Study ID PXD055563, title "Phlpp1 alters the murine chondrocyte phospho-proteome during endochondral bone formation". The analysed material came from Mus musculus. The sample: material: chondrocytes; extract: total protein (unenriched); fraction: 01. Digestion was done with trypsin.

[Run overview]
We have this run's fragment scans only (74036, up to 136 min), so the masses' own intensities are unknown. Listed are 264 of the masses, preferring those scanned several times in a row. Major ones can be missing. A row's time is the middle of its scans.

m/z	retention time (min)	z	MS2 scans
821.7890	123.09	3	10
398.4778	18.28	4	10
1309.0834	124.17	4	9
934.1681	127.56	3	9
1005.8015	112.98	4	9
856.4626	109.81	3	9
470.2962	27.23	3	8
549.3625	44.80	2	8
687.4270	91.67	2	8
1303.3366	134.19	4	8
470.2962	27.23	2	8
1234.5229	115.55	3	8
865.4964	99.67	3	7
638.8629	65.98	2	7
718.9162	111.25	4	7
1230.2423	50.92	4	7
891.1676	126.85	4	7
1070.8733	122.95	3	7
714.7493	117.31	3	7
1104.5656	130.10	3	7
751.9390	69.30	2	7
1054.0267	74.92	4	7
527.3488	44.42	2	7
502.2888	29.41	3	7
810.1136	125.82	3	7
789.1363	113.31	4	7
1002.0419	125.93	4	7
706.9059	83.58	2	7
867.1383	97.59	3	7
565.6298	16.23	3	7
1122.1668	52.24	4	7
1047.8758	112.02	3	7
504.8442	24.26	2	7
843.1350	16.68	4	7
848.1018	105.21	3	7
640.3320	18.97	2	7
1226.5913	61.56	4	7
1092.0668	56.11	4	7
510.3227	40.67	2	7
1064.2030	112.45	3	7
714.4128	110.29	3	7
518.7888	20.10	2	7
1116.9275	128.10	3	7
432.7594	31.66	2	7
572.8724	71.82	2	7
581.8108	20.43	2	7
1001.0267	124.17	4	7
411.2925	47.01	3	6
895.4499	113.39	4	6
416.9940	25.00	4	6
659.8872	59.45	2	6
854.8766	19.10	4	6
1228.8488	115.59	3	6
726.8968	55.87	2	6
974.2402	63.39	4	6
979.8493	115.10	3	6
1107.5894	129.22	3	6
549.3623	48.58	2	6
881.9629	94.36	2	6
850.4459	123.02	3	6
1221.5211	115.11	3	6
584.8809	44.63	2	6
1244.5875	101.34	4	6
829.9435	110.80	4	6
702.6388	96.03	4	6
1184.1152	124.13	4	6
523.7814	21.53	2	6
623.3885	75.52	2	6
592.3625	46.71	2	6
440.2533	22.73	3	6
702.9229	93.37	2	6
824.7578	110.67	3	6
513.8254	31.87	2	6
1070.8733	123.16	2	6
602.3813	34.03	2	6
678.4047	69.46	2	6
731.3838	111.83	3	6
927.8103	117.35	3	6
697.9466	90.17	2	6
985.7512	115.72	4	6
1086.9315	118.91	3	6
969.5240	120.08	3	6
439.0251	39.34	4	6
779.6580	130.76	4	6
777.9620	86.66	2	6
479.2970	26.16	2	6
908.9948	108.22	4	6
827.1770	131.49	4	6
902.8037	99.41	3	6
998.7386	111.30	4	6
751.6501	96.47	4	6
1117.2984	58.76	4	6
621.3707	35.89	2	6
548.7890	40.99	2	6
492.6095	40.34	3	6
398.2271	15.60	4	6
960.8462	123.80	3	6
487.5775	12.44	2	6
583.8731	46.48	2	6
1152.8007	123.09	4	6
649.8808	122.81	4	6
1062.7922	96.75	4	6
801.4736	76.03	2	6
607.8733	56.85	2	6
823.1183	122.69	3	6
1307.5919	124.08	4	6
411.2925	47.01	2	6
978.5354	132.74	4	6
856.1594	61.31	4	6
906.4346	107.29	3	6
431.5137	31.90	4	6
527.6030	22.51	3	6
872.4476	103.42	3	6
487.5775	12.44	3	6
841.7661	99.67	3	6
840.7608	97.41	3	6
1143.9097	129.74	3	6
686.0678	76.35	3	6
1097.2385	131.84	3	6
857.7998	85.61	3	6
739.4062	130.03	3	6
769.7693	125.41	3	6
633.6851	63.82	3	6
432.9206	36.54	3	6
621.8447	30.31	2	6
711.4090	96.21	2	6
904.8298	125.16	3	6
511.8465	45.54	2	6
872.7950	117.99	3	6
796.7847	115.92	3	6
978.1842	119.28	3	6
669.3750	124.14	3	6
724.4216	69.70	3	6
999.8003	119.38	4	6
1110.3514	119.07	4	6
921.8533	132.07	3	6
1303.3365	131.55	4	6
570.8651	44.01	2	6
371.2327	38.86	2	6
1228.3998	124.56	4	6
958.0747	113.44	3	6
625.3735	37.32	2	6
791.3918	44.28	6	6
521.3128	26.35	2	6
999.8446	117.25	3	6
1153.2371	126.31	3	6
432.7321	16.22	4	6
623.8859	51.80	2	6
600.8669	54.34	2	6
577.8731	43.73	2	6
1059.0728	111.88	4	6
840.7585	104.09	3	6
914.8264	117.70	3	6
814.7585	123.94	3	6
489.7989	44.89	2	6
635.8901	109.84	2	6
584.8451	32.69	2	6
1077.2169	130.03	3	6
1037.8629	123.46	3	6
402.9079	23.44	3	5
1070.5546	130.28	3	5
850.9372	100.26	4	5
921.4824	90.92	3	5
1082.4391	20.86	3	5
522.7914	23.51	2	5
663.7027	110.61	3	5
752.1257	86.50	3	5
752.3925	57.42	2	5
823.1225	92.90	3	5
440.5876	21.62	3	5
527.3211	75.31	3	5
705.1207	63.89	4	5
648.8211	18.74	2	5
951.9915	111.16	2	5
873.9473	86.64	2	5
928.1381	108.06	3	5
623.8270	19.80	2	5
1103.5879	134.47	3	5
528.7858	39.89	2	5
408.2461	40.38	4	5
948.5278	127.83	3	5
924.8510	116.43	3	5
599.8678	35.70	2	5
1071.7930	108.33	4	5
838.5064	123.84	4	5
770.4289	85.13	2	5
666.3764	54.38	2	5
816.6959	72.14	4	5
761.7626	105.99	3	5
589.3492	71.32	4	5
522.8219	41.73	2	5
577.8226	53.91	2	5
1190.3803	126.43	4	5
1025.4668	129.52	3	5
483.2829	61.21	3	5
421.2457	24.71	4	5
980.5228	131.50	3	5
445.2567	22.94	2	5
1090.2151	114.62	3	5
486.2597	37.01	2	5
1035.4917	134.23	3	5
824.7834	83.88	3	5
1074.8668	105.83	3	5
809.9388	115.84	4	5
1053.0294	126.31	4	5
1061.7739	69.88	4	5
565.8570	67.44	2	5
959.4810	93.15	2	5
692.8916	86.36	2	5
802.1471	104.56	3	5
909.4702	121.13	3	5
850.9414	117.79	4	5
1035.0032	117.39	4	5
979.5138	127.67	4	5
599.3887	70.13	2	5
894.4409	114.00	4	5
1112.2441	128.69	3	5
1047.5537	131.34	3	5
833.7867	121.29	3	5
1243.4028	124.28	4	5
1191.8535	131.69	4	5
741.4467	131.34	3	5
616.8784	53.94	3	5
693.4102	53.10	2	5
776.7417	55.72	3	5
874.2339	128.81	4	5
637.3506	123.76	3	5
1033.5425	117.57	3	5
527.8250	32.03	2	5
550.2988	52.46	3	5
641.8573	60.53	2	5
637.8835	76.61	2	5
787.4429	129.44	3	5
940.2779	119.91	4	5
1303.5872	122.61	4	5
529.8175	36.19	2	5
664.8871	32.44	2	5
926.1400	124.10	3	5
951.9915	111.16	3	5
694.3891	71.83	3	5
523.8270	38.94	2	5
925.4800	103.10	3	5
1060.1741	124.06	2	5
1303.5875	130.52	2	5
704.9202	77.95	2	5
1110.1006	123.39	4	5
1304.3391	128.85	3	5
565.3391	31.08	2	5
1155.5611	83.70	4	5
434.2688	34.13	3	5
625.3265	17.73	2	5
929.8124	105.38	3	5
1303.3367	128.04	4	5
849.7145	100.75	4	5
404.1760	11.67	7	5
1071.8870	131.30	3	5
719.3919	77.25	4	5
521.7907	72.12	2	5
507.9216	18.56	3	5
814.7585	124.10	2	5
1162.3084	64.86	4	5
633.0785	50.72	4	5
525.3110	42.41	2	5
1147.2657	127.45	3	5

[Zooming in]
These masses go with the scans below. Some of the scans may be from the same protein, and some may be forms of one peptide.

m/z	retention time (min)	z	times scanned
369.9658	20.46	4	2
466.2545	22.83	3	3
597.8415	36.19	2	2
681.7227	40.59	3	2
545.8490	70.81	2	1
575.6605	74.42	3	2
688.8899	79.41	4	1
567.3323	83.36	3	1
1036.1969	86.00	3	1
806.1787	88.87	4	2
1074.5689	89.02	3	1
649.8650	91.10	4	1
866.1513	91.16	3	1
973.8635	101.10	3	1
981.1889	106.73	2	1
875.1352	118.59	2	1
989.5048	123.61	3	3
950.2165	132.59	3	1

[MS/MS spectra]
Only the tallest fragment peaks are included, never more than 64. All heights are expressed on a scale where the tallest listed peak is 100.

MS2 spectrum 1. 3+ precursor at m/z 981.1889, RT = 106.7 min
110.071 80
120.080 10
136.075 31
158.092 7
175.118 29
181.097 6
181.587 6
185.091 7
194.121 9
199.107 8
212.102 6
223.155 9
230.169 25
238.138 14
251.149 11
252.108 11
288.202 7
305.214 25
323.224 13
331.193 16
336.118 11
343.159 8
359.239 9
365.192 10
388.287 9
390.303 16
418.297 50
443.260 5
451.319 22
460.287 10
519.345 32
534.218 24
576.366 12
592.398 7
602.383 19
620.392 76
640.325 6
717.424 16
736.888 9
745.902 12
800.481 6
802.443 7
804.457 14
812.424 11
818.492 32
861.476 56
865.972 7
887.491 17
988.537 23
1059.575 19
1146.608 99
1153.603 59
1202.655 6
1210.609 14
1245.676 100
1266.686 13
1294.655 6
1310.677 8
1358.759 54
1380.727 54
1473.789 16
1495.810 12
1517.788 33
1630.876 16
Sequence: unknown

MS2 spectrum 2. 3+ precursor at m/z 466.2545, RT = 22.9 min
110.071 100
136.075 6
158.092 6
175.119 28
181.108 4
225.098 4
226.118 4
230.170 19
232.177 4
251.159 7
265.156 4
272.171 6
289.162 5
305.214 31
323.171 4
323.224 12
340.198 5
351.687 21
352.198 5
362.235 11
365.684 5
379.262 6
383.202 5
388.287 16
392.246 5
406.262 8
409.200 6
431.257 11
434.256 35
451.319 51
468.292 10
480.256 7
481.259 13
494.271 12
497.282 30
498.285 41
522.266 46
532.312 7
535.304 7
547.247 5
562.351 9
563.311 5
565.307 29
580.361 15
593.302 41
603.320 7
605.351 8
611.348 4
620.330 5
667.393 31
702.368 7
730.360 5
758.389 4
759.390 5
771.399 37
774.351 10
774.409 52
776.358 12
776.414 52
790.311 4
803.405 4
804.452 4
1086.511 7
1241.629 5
Sequence: [+304.2071]-GC[+57.0215]AHSEK[+304.2071] - near certain
Fragment assignments: 110.071 is imm(H), 305.214 is intact tag, 362.235 is b1, 365.684 is b4^2, 409.200 is b5^2, 451.319 is y1, 494.271 is a2, 522.266 is b2, 562.351 is y2-H2O, 565.307 is a3, 580.361 is y2, 593.302 is b3, 667.393 is y3, 702.368 is a4, 730.360 is b4, 804.452 is y4

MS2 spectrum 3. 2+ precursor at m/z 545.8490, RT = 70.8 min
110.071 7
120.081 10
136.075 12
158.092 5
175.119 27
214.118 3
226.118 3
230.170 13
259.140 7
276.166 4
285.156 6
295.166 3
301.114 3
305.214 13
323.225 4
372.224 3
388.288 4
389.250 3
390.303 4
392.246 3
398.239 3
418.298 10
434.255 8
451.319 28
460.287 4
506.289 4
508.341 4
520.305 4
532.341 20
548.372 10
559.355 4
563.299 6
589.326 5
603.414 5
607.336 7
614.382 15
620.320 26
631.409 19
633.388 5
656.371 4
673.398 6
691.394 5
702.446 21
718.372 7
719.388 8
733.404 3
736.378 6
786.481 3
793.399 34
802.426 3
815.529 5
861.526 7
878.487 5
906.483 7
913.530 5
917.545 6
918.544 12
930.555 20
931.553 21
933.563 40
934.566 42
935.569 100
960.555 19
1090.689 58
Sequence: [+304.2071]-LNVALTR - near certain
Fragment assignments: 158.092 is y1-NH3, 175.119 is y1, 259.140 is y2-NH3, 276.166 is y2, 285.156 is internal NVA, 305.214 is intact tag, 372.224 is y3-NH3, 389.250 is y3, 390.303 is a1, 398.239 is internal NVAL, 418.298 is b1, 460.287 is y4, 532.341 is b2, 559.355 is y5, 603.414 is a3, 614.382 is b3-NH3, 631.409 is b3, 656.371 is y6-NH3, 673.398 is y6, 702.446 is b4, 815.529 is b5, 1090.689 is parent

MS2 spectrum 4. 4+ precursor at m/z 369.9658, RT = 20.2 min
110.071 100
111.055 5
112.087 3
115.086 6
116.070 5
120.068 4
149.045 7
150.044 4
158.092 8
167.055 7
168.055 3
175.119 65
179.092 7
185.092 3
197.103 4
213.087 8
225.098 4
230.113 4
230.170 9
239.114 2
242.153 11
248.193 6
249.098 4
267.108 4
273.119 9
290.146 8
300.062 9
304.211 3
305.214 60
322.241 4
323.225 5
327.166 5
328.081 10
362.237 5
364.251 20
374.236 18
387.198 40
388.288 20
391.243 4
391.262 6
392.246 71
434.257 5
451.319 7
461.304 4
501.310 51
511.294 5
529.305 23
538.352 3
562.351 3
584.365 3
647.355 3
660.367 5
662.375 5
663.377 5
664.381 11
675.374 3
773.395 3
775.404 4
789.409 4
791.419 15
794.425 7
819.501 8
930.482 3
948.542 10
Sequence: [+304.2071]-SHEK[+304.2071]PDR - near certain
Fragment assignments: 110.071 is imm(H), 112.087 is imm(R-NH3), 158.092 is y1-NH3, 175.119 is y1, 185.092 is internal PD-CO, 213.087 is internal PD, 239.114 is internal HE-CO, 249.098 is internal HE-H2O, 267.108 is internal HE, 273.119 is y2-NH3, 290.146 is y2, 305.214 is intact tag, 364.251 is a1, 387.198 is y3, 392.246 is b1, 501.310 is a2, 511.294 is b2-H2O, 529.305 is b2, 562.351 is internal EK[+304.2071], 819.501 is y4, 948.542 is y5

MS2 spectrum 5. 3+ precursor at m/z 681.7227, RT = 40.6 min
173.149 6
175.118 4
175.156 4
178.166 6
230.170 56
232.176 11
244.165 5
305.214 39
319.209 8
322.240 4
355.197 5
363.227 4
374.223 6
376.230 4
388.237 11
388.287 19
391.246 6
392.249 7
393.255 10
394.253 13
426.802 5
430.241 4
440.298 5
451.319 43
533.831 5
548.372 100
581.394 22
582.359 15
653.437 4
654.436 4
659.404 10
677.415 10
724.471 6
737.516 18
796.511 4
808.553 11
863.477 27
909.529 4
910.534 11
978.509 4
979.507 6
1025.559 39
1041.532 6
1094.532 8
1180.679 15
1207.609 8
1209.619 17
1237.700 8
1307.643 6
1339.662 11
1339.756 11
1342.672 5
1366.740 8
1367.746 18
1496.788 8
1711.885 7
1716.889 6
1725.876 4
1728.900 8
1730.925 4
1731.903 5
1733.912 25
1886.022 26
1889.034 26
Sequence: [+304.2071]-K[+304.2071]AAADDGEEPK[+304.2071] - near certain
Fragment assignments: 305.214 is intact tag, 440.298 is b3^2, 451.319 is y1, 548.372 is y2, 659.404 is y3-H2O, 677.415 is y3, 737.516 is b1, 808.553 is b2, 863.477 is y5, 978.509 is y6, 1180.679 is b6, 1237.700 is b7, 1366.740 is b8

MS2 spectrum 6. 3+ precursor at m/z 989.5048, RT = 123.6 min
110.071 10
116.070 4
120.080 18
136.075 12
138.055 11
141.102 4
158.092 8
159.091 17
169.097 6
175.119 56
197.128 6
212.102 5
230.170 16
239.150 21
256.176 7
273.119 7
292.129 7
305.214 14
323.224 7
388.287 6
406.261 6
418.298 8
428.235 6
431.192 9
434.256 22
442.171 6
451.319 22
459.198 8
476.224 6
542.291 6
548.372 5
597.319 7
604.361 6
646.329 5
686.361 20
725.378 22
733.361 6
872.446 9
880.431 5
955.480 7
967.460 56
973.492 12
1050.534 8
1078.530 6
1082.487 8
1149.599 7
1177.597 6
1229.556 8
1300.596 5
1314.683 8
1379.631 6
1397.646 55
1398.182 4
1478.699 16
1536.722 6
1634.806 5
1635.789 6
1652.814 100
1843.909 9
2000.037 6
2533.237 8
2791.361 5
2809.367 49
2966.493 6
Sequence: [+304.2071]-EYQFTILDVRPAFDSFSAVWDR - near certain
Fragment assignments: 120.080 is imm(F), 136.075 is imm(Y), 141.102 is internal PA-CO, 158.092 is y1-NH3, 159.091 is imm(W), 169.097 is internal PA, 175.119 is y1, 256.176 is internal VR, 273.119 is y2-NH3, 292.129 is internal YQ, 305.214 is intact tag, 406.261 is a1, 431.192 is internal PAFD, 434.256 is b1, 459.198 is y3-NH3, 476.224 is y3, 597.319 is b2, 646.329 is y5, 725.378 is b3, 733.361 is y6, 872.446 is b4, 880.431 is y7, 955.480 is b5-H2O, 967.460 is y8, 973.492 is b5, 1082.487 is y9, 1229.556 is y10, 1300.596 is y11, 1314.683 is b8, 1379.631 is y12-H2O, 1397.646 is y12, 1536.722 is y13-NH3, 1634.806 is y14-H2O, 1635.789 is y14-NH3, 1652.814 is y14, 2000.037 is b14, 2533.237 is y21, 2966.493 is parent

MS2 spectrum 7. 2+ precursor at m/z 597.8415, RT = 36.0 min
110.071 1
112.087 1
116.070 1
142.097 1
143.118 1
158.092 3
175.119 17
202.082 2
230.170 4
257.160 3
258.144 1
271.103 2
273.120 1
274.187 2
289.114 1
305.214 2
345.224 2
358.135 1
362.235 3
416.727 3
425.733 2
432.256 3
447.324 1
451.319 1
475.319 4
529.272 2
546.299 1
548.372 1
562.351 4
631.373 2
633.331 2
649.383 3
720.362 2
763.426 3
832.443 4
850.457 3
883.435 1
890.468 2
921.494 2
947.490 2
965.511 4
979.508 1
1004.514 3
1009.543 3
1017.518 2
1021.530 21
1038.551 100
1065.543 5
Sequence: [+304.2071]-GLSSNSAVR - near certain
Fragment assignments: 112.087 is imm(R-NH3), 158.092 is y1-NH3, 175.119 is y1, 257.160 is y2-NH3, 258.144 is internal SAV, 271.103 is internal SSN-H2O, 273.120 is internal NSA, 274.187 is y2, 289.114 is internal SSN, 305.214 is intact tag, 345.224 is y3, 362.235 is b1, 432.256 is y4, 447.324 is a2, 475.319 is b2, 529.272 is y5-NH3, 546.299 is y5, 562.351 is b3, 631.373 is b4-H2O, 633.331 is y6, 649.383 is b4, 720.362 is y7, 763.426 is b5, 832.443 is b6-H2O, 850.457 is b6, 921.494 is b7

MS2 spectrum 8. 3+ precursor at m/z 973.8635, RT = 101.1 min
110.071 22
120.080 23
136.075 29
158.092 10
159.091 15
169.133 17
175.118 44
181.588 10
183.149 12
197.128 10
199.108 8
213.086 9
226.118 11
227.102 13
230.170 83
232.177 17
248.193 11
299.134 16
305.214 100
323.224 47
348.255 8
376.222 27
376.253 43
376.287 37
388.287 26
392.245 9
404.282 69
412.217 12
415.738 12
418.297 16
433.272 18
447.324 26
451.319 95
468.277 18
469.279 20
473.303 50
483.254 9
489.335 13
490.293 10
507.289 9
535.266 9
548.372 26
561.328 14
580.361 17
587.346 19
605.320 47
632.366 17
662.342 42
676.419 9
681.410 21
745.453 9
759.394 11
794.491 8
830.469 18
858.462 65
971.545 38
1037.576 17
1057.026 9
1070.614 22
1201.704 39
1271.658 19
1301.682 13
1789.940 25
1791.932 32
Sequence: [+304.2071]-QGN[+0.9840]GPVLVC[+57.0215]APSNIAVDQLTEK[+304.2071] - near certain
Fragment assignments: 299.134 is internal PSN, 305.214 is intact tag, 412.217 is internal PSNI, 433.272 is b1, 451.319 is y1, 483.254 is internal PSNIA, 490.293 is b2, 580.361 is y2, 605.320 is b3, 662.342 is b4, 681.410 is y3, 759.394 is b5, 794.491 is y4, 830.469 is a6, 858.462 is b6, 971.545 is b7, 1037.576 is y6, 1070.614 is b8, 1301.682 is b10

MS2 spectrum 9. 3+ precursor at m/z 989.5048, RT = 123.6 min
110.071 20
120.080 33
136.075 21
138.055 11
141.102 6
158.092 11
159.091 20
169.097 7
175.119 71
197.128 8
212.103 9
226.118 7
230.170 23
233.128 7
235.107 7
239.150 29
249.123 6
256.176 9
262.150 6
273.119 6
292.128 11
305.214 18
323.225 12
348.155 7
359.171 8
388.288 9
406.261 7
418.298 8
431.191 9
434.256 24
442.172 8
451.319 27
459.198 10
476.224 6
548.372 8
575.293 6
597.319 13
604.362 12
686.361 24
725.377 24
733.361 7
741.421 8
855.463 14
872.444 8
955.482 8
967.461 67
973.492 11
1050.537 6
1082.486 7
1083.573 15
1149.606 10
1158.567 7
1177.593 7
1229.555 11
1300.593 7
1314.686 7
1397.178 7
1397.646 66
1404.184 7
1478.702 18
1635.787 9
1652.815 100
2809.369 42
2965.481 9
The same precursor as scan 6 and at about the same time. The peaks in common include scan 6's y3, y6, y8, y9, y10, y11, y12 and y14.
Sequence: [+304.2071]-EYQFTILDVRPAFDSFSAVWDR - near certain
Fragment assignments: 120.080 is imm(F), 136.075 is imm(Y), 141.102 is internal PA-CO, 158.092 is y1-NH3, 159.091 is imm(W), 169.097 is internal PA, 175.119 is y1, 235.107 is internal SF, 249.123 is internal FT, 256.176 is internal VR, 273.119 is y2-NH3, 292.128 is internal YQ, 305.214 is intact tag, 406.261 is a1, 431.191 is internal PAFD, 434.256 is b1, 459.198 is y3-NH3, 476.224 is y3, 575.293 is y4, 597.319 is b2, 725.377 is b3, 733.361 is y6, 872.444 is b4, 955.482 is b5-H2O, 967.461 is y8, 973.492 is b5, 1082.486 is y9, 1229.555 is y10, 1300.593 is y11, 1314.686 is b8, 1397.646 is y12, 1635.787 is y14-NH3, 1652.815 is y14

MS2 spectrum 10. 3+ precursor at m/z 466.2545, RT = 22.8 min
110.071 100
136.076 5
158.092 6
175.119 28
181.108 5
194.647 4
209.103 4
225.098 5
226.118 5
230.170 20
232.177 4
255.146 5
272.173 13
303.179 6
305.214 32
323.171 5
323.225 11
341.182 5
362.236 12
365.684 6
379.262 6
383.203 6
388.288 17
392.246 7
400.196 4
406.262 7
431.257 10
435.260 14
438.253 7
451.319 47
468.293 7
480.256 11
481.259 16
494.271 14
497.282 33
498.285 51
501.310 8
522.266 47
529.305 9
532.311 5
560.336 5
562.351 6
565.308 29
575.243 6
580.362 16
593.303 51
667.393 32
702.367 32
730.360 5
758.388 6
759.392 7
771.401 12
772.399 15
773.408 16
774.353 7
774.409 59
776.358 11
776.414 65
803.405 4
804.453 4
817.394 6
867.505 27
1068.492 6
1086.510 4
The same precursor as scan 2 and at about the same time. Recurring here: that scan's b2, b3, b4, b4^2, y1, y2, y3 and y4.
Sequence: [+304.2071]-GC[+57.0215]AHSEK[+304.2071] - near certain
Fragment assignments: 110.071 is imm(H), 305.214 is intact tag, 362.236 is b1, 365.684 is b4^2, 400.196 is b5-H2O^2, 438.253 is y5^2, 451.319 is y1, 494.271 is a2, 522.266 is b2, 562.351 is y2-H2O, 565.308 is a3, 580.362 is y2, 593.303 is b3, 667.393 is y3, 702.367 is a4, 730.360 is b4, 804.453 is y4, 817.394 is b5

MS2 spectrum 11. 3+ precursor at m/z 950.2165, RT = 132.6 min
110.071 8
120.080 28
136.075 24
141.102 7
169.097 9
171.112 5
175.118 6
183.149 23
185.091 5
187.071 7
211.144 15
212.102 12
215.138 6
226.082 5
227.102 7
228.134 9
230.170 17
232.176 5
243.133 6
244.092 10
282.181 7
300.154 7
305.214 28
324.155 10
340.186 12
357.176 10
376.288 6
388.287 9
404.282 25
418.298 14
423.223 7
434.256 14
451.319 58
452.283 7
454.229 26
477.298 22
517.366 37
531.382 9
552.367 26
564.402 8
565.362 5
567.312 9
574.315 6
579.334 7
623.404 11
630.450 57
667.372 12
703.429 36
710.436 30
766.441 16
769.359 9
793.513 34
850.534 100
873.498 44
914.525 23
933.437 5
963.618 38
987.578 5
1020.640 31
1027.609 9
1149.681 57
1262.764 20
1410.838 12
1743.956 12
Sequence: [+304.2071]-VLLYGLGEIFPIENIYSATK[+304.2071] - near certain
Fragment assignments: 120.080 is imm(F), 136.075 is imm(Y), 171.112 is internal GL, 183.149 is internal PI-CO, 187.071 is internal GE, 211.144 is internal PI, 215.138 is internal EI-CO, 226.082 is internal EN-H2O, 228.134 is internal NI, 243.133 is internal EI, 244.092 is internal EN, 300.154 is internal LGE, 305.214 is intact tag, 340.186 is internal PIE, 357.176 is internal IEN, 376.288 is a1, 404.282 is b1, 451.319 is y1, 454.229 is internal PIEN, 517.366 is b2, 552.367 is y2, 567.312 is internal PIENI, 623.404 is y3, 630.450 is b3, 710.436 is y4, 793.513 is b4, 850.534 is b5, 873.498 is y5, 963.618 is b6, 1020.640 is b7, 1149.681 is b8, 1262.764 is b9

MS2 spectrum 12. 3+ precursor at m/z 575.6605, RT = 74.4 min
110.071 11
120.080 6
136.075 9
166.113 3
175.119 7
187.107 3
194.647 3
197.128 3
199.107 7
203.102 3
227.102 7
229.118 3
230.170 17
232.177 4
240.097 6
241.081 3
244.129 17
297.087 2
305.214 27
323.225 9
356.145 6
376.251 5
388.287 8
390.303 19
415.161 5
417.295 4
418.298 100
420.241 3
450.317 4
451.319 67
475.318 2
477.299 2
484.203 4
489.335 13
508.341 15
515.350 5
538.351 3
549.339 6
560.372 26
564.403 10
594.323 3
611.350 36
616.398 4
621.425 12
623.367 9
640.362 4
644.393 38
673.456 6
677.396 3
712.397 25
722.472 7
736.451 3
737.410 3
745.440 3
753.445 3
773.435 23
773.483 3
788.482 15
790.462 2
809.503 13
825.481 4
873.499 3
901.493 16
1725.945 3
Sequence: [+304.2071]-IAALDAENDGK[+304.2071] - near certain
Fragment assignments: 305.214 is intact tag, 390.303 is a1, 418.298 is b1, 451.319 is y1, 489.335 is b2, 508.341 is y2, 560.372 is b3, 623.367 is y3, 673.456 is b4, 737.410 is y4, 788.482 is b5

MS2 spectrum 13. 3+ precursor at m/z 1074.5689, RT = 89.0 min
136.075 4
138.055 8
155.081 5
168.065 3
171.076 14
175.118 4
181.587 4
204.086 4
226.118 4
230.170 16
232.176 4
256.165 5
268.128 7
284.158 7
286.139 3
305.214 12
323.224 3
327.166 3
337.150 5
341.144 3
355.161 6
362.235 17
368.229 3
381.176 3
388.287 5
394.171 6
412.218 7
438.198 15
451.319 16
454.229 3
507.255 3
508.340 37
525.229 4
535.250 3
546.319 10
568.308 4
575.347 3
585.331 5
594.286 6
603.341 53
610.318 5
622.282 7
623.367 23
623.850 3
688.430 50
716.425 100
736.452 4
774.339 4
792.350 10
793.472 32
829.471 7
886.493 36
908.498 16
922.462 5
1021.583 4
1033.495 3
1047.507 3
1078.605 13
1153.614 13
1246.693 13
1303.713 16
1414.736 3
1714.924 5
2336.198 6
Sequence: [+304.2071]-GPSGLP[+15.9949]GSP[+15.9949]GPP[+15.9949]GPP[+15.9949]GIQGPAGLDGLDGK[+304.2071] - toss-up
Fragment assignments: 155.081 is internal GP, 171.076 is internal P[+15.9949]G, 226.118 is internal GPA, 268.128 is internal P[+15.9949]GP, 284.158 is internal GLP[+15.9949], 286.139 is internal GLD, 305.214 is intact tag, 355.161 is internal SP[+15.9949]GP, 362.235 is b1, 381.176 is internal P[+15.9949]GPP[+15.9949], 412.218 is internal P[+15.9949]GIQ, 438.198 is internal P[+15.9949]GPP[+15.9949]G, 451.319 is y1, 454.229 is internal PAGLD, 508.340 is y2, 525.229 is internal P[+15.9949]GSP[+15.9949]GP, 535.250 is internal P[+15.9949]GPP[+15.9949]GP, 546.319 is b3, 575.347 is a4, 585.331 is b4-H2O, 603.341 is b4, 623.367 is y3, 623.850 is y10^2, 688.430 is a5, 716.425 is b5, 736.452 is y4, 793.472 is y5, 829.471 is b6, 886.493 is b7, 908.498 is y6, 1021.583 is y7, 1078.605 is y8, 1246.693 is y10, 1303.713 is y11, 1414.736 is y12-NH3, 1714.924 is y15, 2336.198 is y22

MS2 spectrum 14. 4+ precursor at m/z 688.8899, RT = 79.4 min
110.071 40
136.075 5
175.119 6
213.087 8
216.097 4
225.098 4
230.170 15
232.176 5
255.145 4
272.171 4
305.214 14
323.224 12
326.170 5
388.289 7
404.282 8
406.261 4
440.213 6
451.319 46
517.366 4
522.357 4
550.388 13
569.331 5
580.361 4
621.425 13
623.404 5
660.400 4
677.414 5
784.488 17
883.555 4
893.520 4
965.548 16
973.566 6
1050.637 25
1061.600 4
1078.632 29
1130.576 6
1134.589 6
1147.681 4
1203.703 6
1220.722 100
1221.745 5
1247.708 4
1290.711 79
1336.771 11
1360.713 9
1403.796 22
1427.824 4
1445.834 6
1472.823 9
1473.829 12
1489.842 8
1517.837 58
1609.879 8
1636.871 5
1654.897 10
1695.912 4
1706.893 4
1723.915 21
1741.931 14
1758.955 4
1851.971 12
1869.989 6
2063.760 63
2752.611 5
Sequence: [+304.2071]-RFTAQGLPDLNHSQVYAVK[+304.2071] - near certain
Fragment assignments: 110.071 is imm(H), 136.075 is imm(Y), 213.087 is internal PD, 216.097 is internal SQ, 225.098 is internal HS, 305.214 is intact tag, 326.170 is internal LPD, 440.213 is internal PDLN, 451.319 is y1, 550.388 is y2, 621.425 is y3, 784.488 is y4, 883.555 is y5, 965.548 is b6, 1050.637 is a7, 1061.600 is b7-NH3, 1078.632 is b7, 1290.711 is b9, 1403.796 is b10, 1489.842 is a11, 1517.837 is b11, 1654.897 is b12, 1723.915 is b13-H2O, 1741.931 is b13, 1851.971 is b14-H2O, 1869.989 is b14

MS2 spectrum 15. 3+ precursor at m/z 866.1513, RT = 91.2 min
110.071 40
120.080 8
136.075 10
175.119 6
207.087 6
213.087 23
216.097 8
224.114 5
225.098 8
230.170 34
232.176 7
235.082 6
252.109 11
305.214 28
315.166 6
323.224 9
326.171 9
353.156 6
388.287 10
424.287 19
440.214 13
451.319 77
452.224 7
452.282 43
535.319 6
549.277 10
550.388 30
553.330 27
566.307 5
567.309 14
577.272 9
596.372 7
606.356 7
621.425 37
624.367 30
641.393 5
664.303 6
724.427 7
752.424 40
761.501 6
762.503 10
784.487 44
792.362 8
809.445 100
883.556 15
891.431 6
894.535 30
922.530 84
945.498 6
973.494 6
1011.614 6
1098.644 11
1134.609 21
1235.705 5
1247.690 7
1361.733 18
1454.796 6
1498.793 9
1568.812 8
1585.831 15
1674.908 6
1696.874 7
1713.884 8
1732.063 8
Relative to scan 14, the neutral mass is about 156.10 Da lighter. The peaks in common include that scan's y1, y2, y3, y4 and y5. Moved by the same mass: that scan's b6 to 809.445 (b5 here), b7 to 922.530 (b6 here), b9 to 1134.609 (b8 here), b10 to 1247.690 (b9 here), b11 to 1361.733 (b10 here).
Sequence: [+304.2071]-FTAQGLPDLNHSQVYAVK[+304.2071] - near certain
Fragment assignments: 110.071 is imm(H), 120.080 is imm(F), 136.075 is imm(Y), 207.087 is internal HS-H2O, 213.087 is internal PD, 216.097 is internal SQ, 224.114 is internal NH-CO, 225.098 is internal HS, 252.109 is internal NH, 305.214 is intact tag, 315.166 is internal SQV, 326.171 is internal LPD, 353.156 is internal HSQ, 424.287 is a1, 440.214 is internal PDLN, 451.319 is y1, 452.224 is internal LNHS, 452.282 is b1, 535.319 is b2-H2O, 550.388 is y2, 553.330 is b2, 577.272 is internal PDLNH, 596.372 is a3, 606.356 is b3-H2O, 621.425 is y3, 624.367 is b3, 664.303 is internal PDLNHS, 724.427 is a4, 752.424 is b4, 784.487 is y4, 809.445 is b5, 883.556 is y5, 894.535 is a6, 922.530 is b6, 1011.614 is y6, 1098.644 is y7, 1134.609 is b8, 1235.705 is y8, 1247.690 is b9, 1361.733 is b10, 1498.793 is b11, 1568.812 is b12-NH3, 1585.831 is b12, 1674.908 is y12, 1713.884 is b13

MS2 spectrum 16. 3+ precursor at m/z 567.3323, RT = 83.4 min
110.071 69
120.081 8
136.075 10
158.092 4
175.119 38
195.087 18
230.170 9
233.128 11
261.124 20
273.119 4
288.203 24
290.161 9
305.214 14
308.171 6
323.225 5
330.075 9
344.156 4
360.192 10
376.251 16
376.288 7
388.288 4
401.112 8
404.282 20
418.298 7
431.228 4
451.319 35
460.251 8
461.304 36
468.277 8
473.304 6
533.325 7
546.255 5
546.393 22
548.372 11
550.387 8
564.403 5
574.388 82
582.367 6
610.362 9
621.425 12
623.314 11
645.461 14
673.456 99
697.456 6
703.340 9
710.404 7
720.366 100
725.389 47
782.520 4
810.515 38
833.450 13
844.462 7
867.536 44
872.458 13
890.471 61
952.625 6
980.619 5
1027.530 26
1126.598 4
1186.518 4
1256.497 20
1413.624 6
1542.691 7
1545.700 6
Sequence: [+304.2071]-VGLVHGLPYVADR - near certain
Fragment assignments: 110.071 is imm(H), 136.075 is imm(Y), 158.092 is y1-NH3, 175.119 is y1, 195.087 is internal HG, 233.128 is internal PY-CO, 261.124 is internal PY, 273.119 is y2-NH3, 305.214 is intact tag, 308.171 is internal HGL, 344.156 is y3-NH3, 360.192 is internal PYV, 376.288 is a1, 404.282 is b1, 431.228 is internal GLPY, 460.251 is y4, 461.304 is b2, 546.255 is internal PYVAD, 546.393 is a3, 574.388 is b3, 623.314 is y5, 645.461 is a4, 673.456 is b4, 703.340 is y6-NH3, 720.366 is y6, 782.520 is a5, 810.515 is b5, 833.450 is y7, 867.536 is b6, 872.458 is y8-H2O, 890.471 is y8, 952.625 is a7, 980.619 is b7, 1027.530 is y9, 1126.598 is y10

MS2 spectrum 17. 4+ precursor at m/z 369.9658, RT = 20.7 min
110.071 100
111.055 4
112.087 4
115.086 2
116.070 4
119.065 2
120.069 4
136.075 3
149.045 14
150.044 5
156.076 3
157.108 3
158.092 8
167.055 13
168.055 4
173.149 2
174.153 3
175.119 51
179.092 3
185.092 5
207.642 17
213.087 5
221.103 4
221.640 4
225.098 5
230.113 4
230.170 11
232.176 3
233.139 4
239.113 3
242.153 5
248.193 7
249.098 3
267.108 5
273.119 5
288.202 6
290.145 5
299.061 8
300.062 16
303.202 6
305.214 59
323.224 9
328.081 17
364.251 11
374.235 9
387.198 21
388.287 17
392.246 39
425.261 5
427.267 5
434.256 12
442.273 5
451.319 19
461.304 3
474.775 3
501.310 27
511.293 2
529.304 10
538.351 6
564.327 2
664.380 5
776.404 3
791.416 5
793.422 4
The same precursor as scan 4. Recurring here: scan 4's b1, b2, y1, y2 and y3.
Sequence: [+304.2071]-SHEK[+304.2071]PDR - near certain
Fragment assignments: 110.071 is imm(H), 112.087 is imm(R-NH3), 157.108 is y1-H2O, 158.092 is y1-NH3, 175.119 is y1, 185.092 is internal PD-CO, 213.087 is internal PD, 239.113 is internal HE-CO, 249.098 is internal HE-H2O, 267.108 is internal HE, 273.119 is y2-NH3, 290.145 is y2, 305.214 is intact tag, 364.251 is a1, 387.198 is y3, 392.246 is b1, 474.775 is y5^2, 501.310 is a2, 511.293 is b2-H2O, 529.304 is b2

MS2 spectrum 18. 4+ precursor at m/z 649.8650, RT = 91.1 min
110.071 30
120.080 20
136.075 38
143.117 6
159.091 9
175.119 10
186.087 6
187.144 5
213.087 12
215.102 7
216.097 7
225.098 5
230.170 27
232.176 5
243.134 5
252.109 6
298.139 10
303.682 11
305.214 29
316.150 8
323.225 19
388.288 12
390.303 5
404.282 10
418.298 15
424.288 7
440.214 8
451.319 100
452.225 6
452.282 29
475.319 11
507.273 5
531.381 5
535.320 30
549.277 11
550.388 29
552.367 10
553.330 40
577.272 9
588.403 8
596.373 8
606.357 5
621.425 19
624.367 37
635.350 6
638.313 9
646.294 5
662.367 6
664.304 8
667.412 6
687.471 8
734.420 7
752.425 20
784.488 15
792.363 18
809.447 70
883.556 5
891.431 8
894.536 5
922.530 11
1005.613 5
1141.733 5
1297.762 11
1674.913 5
The same neutral mass as scan 15, in a different charge state and at about the same time. Recurring here: that scan's b5, b6, y1, y2, y3, y4, y5 and y12.
Sequence: [+304.2071]-FTAQGLPDLNHSQVYAVK[+304.2071] - near certain
Fragment assignments: 110.071 is imm(H), 120.080 is imm(F), 136.075 is imm(Y), 186.087 is internal QG, 213.087 is internal PD, 216.097 is internal SQ, 225.098 is internal HS, 252.109 is internal NH, 305.214 is intact tag, 424.288 is a1, 440.214 is internal PDLN, 451.319 is y1, 452.225 is internal LNHS, 452.282 is b1, 535.320 is b2-H2O, 550.388 is y2, 553.330 is b2, 577.272 is internal PDLNH, 596.373 is a3, 606.357 is b3-H2O, 621.425 is y3, 624.367 is b3, 664.304 is internal PDLNHS, 734.420 is b4-H2O, 752.425 is b4, 784.488 is y4, 809.447 is b5, 883.556 is y5, 894.536 is a6, 922.530 is b6, 1674.913 is y12

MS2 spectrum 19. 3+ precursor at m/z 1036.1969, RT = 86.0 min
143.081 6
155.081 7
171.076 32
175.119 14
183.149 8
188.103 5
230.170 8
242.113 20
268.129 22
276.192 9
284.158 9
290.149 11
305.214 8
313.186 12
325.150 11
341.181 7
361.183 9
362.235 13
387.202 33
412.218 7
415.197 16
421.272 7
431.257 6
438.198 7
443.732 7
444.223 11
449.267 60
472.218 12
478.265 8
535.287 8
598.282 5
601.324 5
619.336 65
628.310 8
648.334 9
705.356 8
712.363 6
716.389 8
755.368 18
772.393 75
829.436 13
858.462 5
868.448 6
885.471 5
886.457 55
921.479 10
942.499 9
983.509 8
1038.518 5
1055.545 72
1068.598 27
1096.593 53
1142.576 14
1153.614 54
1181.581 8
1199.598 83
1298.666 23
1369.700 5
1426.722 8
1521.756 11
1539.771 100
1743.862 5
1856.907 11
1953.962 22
Sequence: [+304.2071]-GSP[+15.9949]GPP[+15.9949]GPIGPP[+15.9949]GFP[+15.9949]GAVGSP[+15.9949]GLP[+15.9949]GLQGER - likely
Fragment assignments: 143.081 is internal P[+15.9949]G-CO, 155.081 is internal GP, 171.076 is internal P[+15.9949]G, 175.119 is y1, 242.113 is internal P[+15.9949]GA, 268.129 is internal P[+15.9949]GP, 284.158 is internal P[+15.9949]GL, 305.214 is intact tag, 325.150 is internal GPP[+15.9949]G, 341.181 is internal P[+15.9949]GAV, 361.183 is y3, 362.235 is b1, 412.218 is internal P[+15.9949]GLQ, 415.197 is internal PP[+15.9949]GF, 421.272 is a2, 431.257 is b2-H2O, 438.198 is internal P[+15.9949]GPP[+15.9949]G, 449.267 is b2, 472.218 is y4-NH3, 478.265 is internal PP[+15.9949]GPI, 535.287 is internal PP[+15.9949]GPIG, 598.282 is internal P[+15.9949]GLQGE, 601.324 is b4-H2O, 619.336 is b4, 705.356 is y15-NH3^2, 716.389 is b5, 755.368 is y7-NH3, 772.393 is y7, 829.436 is b6, 858.462 is a7, 868.448 is b7-H2O, 885.471 is y8, 886.457 is b7, 942.499 is y9, 983.509 is b8, 1038.518 is y10-NH3, 1055.545 is y10, 1068.598 is a9, 1096.593 is b9, 1142.576 is y11, 1153.614 is b10, 1181.581 is y12-H2O, 1199.598 is y12, 1298.666 is y13, 1369.700 is y14, 1426.722 is y15, 1521.756 is y16-H2O, 1539.771 is y16, 1743.862 is y18, 1856.907 is y19, 1953.962 is y20

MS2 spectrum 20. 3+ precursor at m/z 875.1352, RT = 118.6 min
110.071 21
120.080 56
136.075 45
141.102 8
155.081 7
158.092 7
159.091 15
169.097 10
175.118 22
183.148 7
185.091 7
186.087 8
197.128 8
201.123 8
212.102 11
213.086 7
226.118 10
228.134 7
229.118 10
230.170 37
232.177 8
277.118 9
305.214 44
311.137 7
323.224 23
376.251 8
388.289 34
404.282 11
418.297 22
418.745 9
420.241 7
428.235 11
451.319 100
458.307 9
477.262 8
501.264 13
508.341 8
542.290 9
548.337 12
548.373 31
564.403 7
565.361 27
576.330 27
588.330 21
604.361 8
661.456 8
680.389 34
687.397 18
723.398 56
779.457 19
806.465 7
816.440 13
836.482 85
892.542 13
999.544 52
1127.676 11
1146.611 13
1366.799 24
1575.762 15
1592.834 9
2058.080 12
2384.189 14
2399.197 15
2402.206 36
Sequence: [+304.2071]-DGVFLYFEDNAGVIVN[+0.9840]NK[+304.2071] - near certain
Fragment assignments: 120.080 is imm(F), 136.075 is imm(Y), 158.092 is internal NA-CO, 186.087 is internal NA, 228.134 is internal AGV, 277.118 is internal FE, 305.214 is intact tag, 311.137 is internal YF, 420.241 is b1, 451.319 is y1, 477.262 is b2, 548.337 is a3, 565.361 is y2, 576.330 is b3, 680.389 is y3, 723.398 is b4, 779.457 is y4, 836.482 is b5, 892.542 is y5, 999.544 is b6, 1146.611 is b7, 1575.762 is b11

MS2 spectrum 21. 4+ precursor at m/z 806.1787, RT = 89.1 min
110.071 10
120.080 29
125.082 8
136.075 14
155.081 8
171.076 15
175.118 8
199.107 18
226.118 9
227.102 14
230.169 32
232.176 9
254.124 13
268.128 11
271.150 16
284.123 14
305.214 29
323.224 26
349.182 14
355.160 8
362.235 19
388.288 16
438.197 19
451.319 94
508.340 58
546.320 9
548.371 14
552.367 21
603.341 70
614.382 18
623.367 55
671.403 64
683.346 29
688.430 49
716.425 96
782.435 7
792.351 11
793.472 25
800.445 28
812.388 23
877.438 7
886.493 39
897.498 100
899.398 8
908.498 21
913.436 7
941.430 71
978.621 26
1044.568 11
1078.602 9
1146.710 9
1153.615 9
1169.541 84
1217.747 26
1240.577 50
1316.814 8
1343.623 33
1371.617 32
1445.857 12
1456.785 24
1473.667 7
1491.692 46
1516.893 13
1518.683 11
Sequence: no confident match

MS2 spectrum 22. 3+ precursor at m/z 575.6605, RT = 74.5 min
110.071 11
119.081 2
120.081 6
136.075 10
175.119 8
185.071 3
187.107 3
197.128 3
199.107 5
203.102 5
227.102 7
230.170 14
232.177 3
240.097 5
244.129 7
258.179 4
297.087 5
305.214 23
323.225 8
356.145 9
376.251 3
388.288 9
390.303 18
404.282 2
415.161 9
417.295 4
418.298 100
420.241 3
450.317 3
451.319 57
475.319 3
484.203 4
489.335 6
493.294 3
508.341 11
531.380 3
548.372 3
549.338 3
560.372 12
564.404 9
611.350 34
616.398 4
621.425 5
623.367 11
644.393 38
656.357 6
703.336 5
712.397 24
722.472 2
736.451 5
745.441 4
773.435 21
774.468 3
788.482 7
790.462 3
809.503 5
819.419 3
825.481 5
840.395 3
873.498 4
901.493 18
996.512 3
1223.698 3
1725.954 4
Same precursor as scan 12 and at about the same time. Recurring here: scan 12's b1, b2, b3, b5, y1, y2 and y3.
Sequence: [+304.2071]-IAALDAENDGK[+304.2071] - near certain
Fragment assignments: 305.214 is intact tag, 390.303 is a1, 418.298 is b1, 451.319 is y1, 489.335 is b2, 508.341 is y2, 560.372 is b3, 623.367 is y3, 788.482 is b5

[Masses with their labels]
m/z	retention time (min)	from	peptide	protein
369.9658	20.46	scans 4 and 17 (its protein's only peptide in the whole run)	[+304.2071]-SHEK[+304.2071]PDR	Pqbp1 (rests on one peptide)
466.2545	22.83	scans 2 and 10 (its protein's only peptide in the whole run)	[+304.2071]-GC[+57.0215]AHSEK[+304.2071]	Plaur (rests on one peptide)
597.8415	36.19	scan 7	[+304.2071]-GLSSNSAVR	Cisd1
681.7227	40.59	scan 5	[+304.2071]-K[+304.2071]AAADDGEEPK[+304.2071]	Apex1
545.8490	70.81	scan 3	[+304.2071]-LNVALTR	Upf1 (or a close relative)
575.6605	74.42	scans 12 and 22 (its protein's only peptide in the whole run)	[+304.2071]-IAALDAENDGK[+304.2071]	Eif2ak3 (rests on one peptide)
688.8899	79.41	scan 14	[+304.2071]-RFTAQGLPDLNHSQVYAVK[+304.2071]	Upf1
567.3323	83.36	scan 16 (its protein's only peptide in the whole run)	[+304.2071]-VGLVHGLPYVADR	Ugcg (rests on one peptide)
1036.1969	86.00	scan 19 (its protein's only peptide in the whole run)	[+304.2071]-GSP[+15.9949]GPP[+15.9949]GPIGPP[+15.9949]GFP[+15.9949]GAVGSP[+15.9949]GLP[+15.9949]GLQGER (uncertain)	Col16a1, if the peptide is right (rests on one peptide)
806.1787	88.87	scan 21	unlabelled	-
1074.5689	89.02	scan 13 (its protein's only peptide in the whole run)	[+304.2071]-GPSGLP[+15.9949]GSP[+15.9949]GPP[+15.9949]GPP[+15.9949]GIQGPAGLDGLDGK[+304.2071] (uncertain)	Col16a1, if the peptide is right (rests on one peptide)
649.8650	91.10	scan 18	[+304.2071]-FTAQGLPDLNHSQVYAVK[+304.2071]	Upf1
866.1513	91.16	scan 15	[+304.2071]-FTAQGLPDLNHSQVYAVK[+304.2071]	Upf1
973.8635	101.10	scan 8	[+304.2071]-QGN[+0.9840]GPVLVC[+57.0215]APSNIAVDQLTEK[+304.2071]	Upf1
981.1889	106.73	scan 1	unlabelled	-
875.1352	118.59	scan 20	[+304.2071]-DGVFLYFEDNAGVIVN[+0.9840]NK[+304.2071]	Rpl23
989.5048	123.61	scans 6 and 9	[+304.2071]-EYQFTILDVRPAFDSFSAVWDR	Hccs
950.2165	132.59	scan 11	[+304.2071]-VLLYGLGEIFPIENIYSATK[+304.2071]	Eya3

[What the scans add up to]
- Scans 3, 8, 14, 15 and 18: 4 peptides of Regulator of nonsense transcripts 1 (Upf1, Q9EPU0). These scans cover residues 468-486, 518-539 and 865-871 of its 1124 residues. 1 of the peptides could also come from a close relative.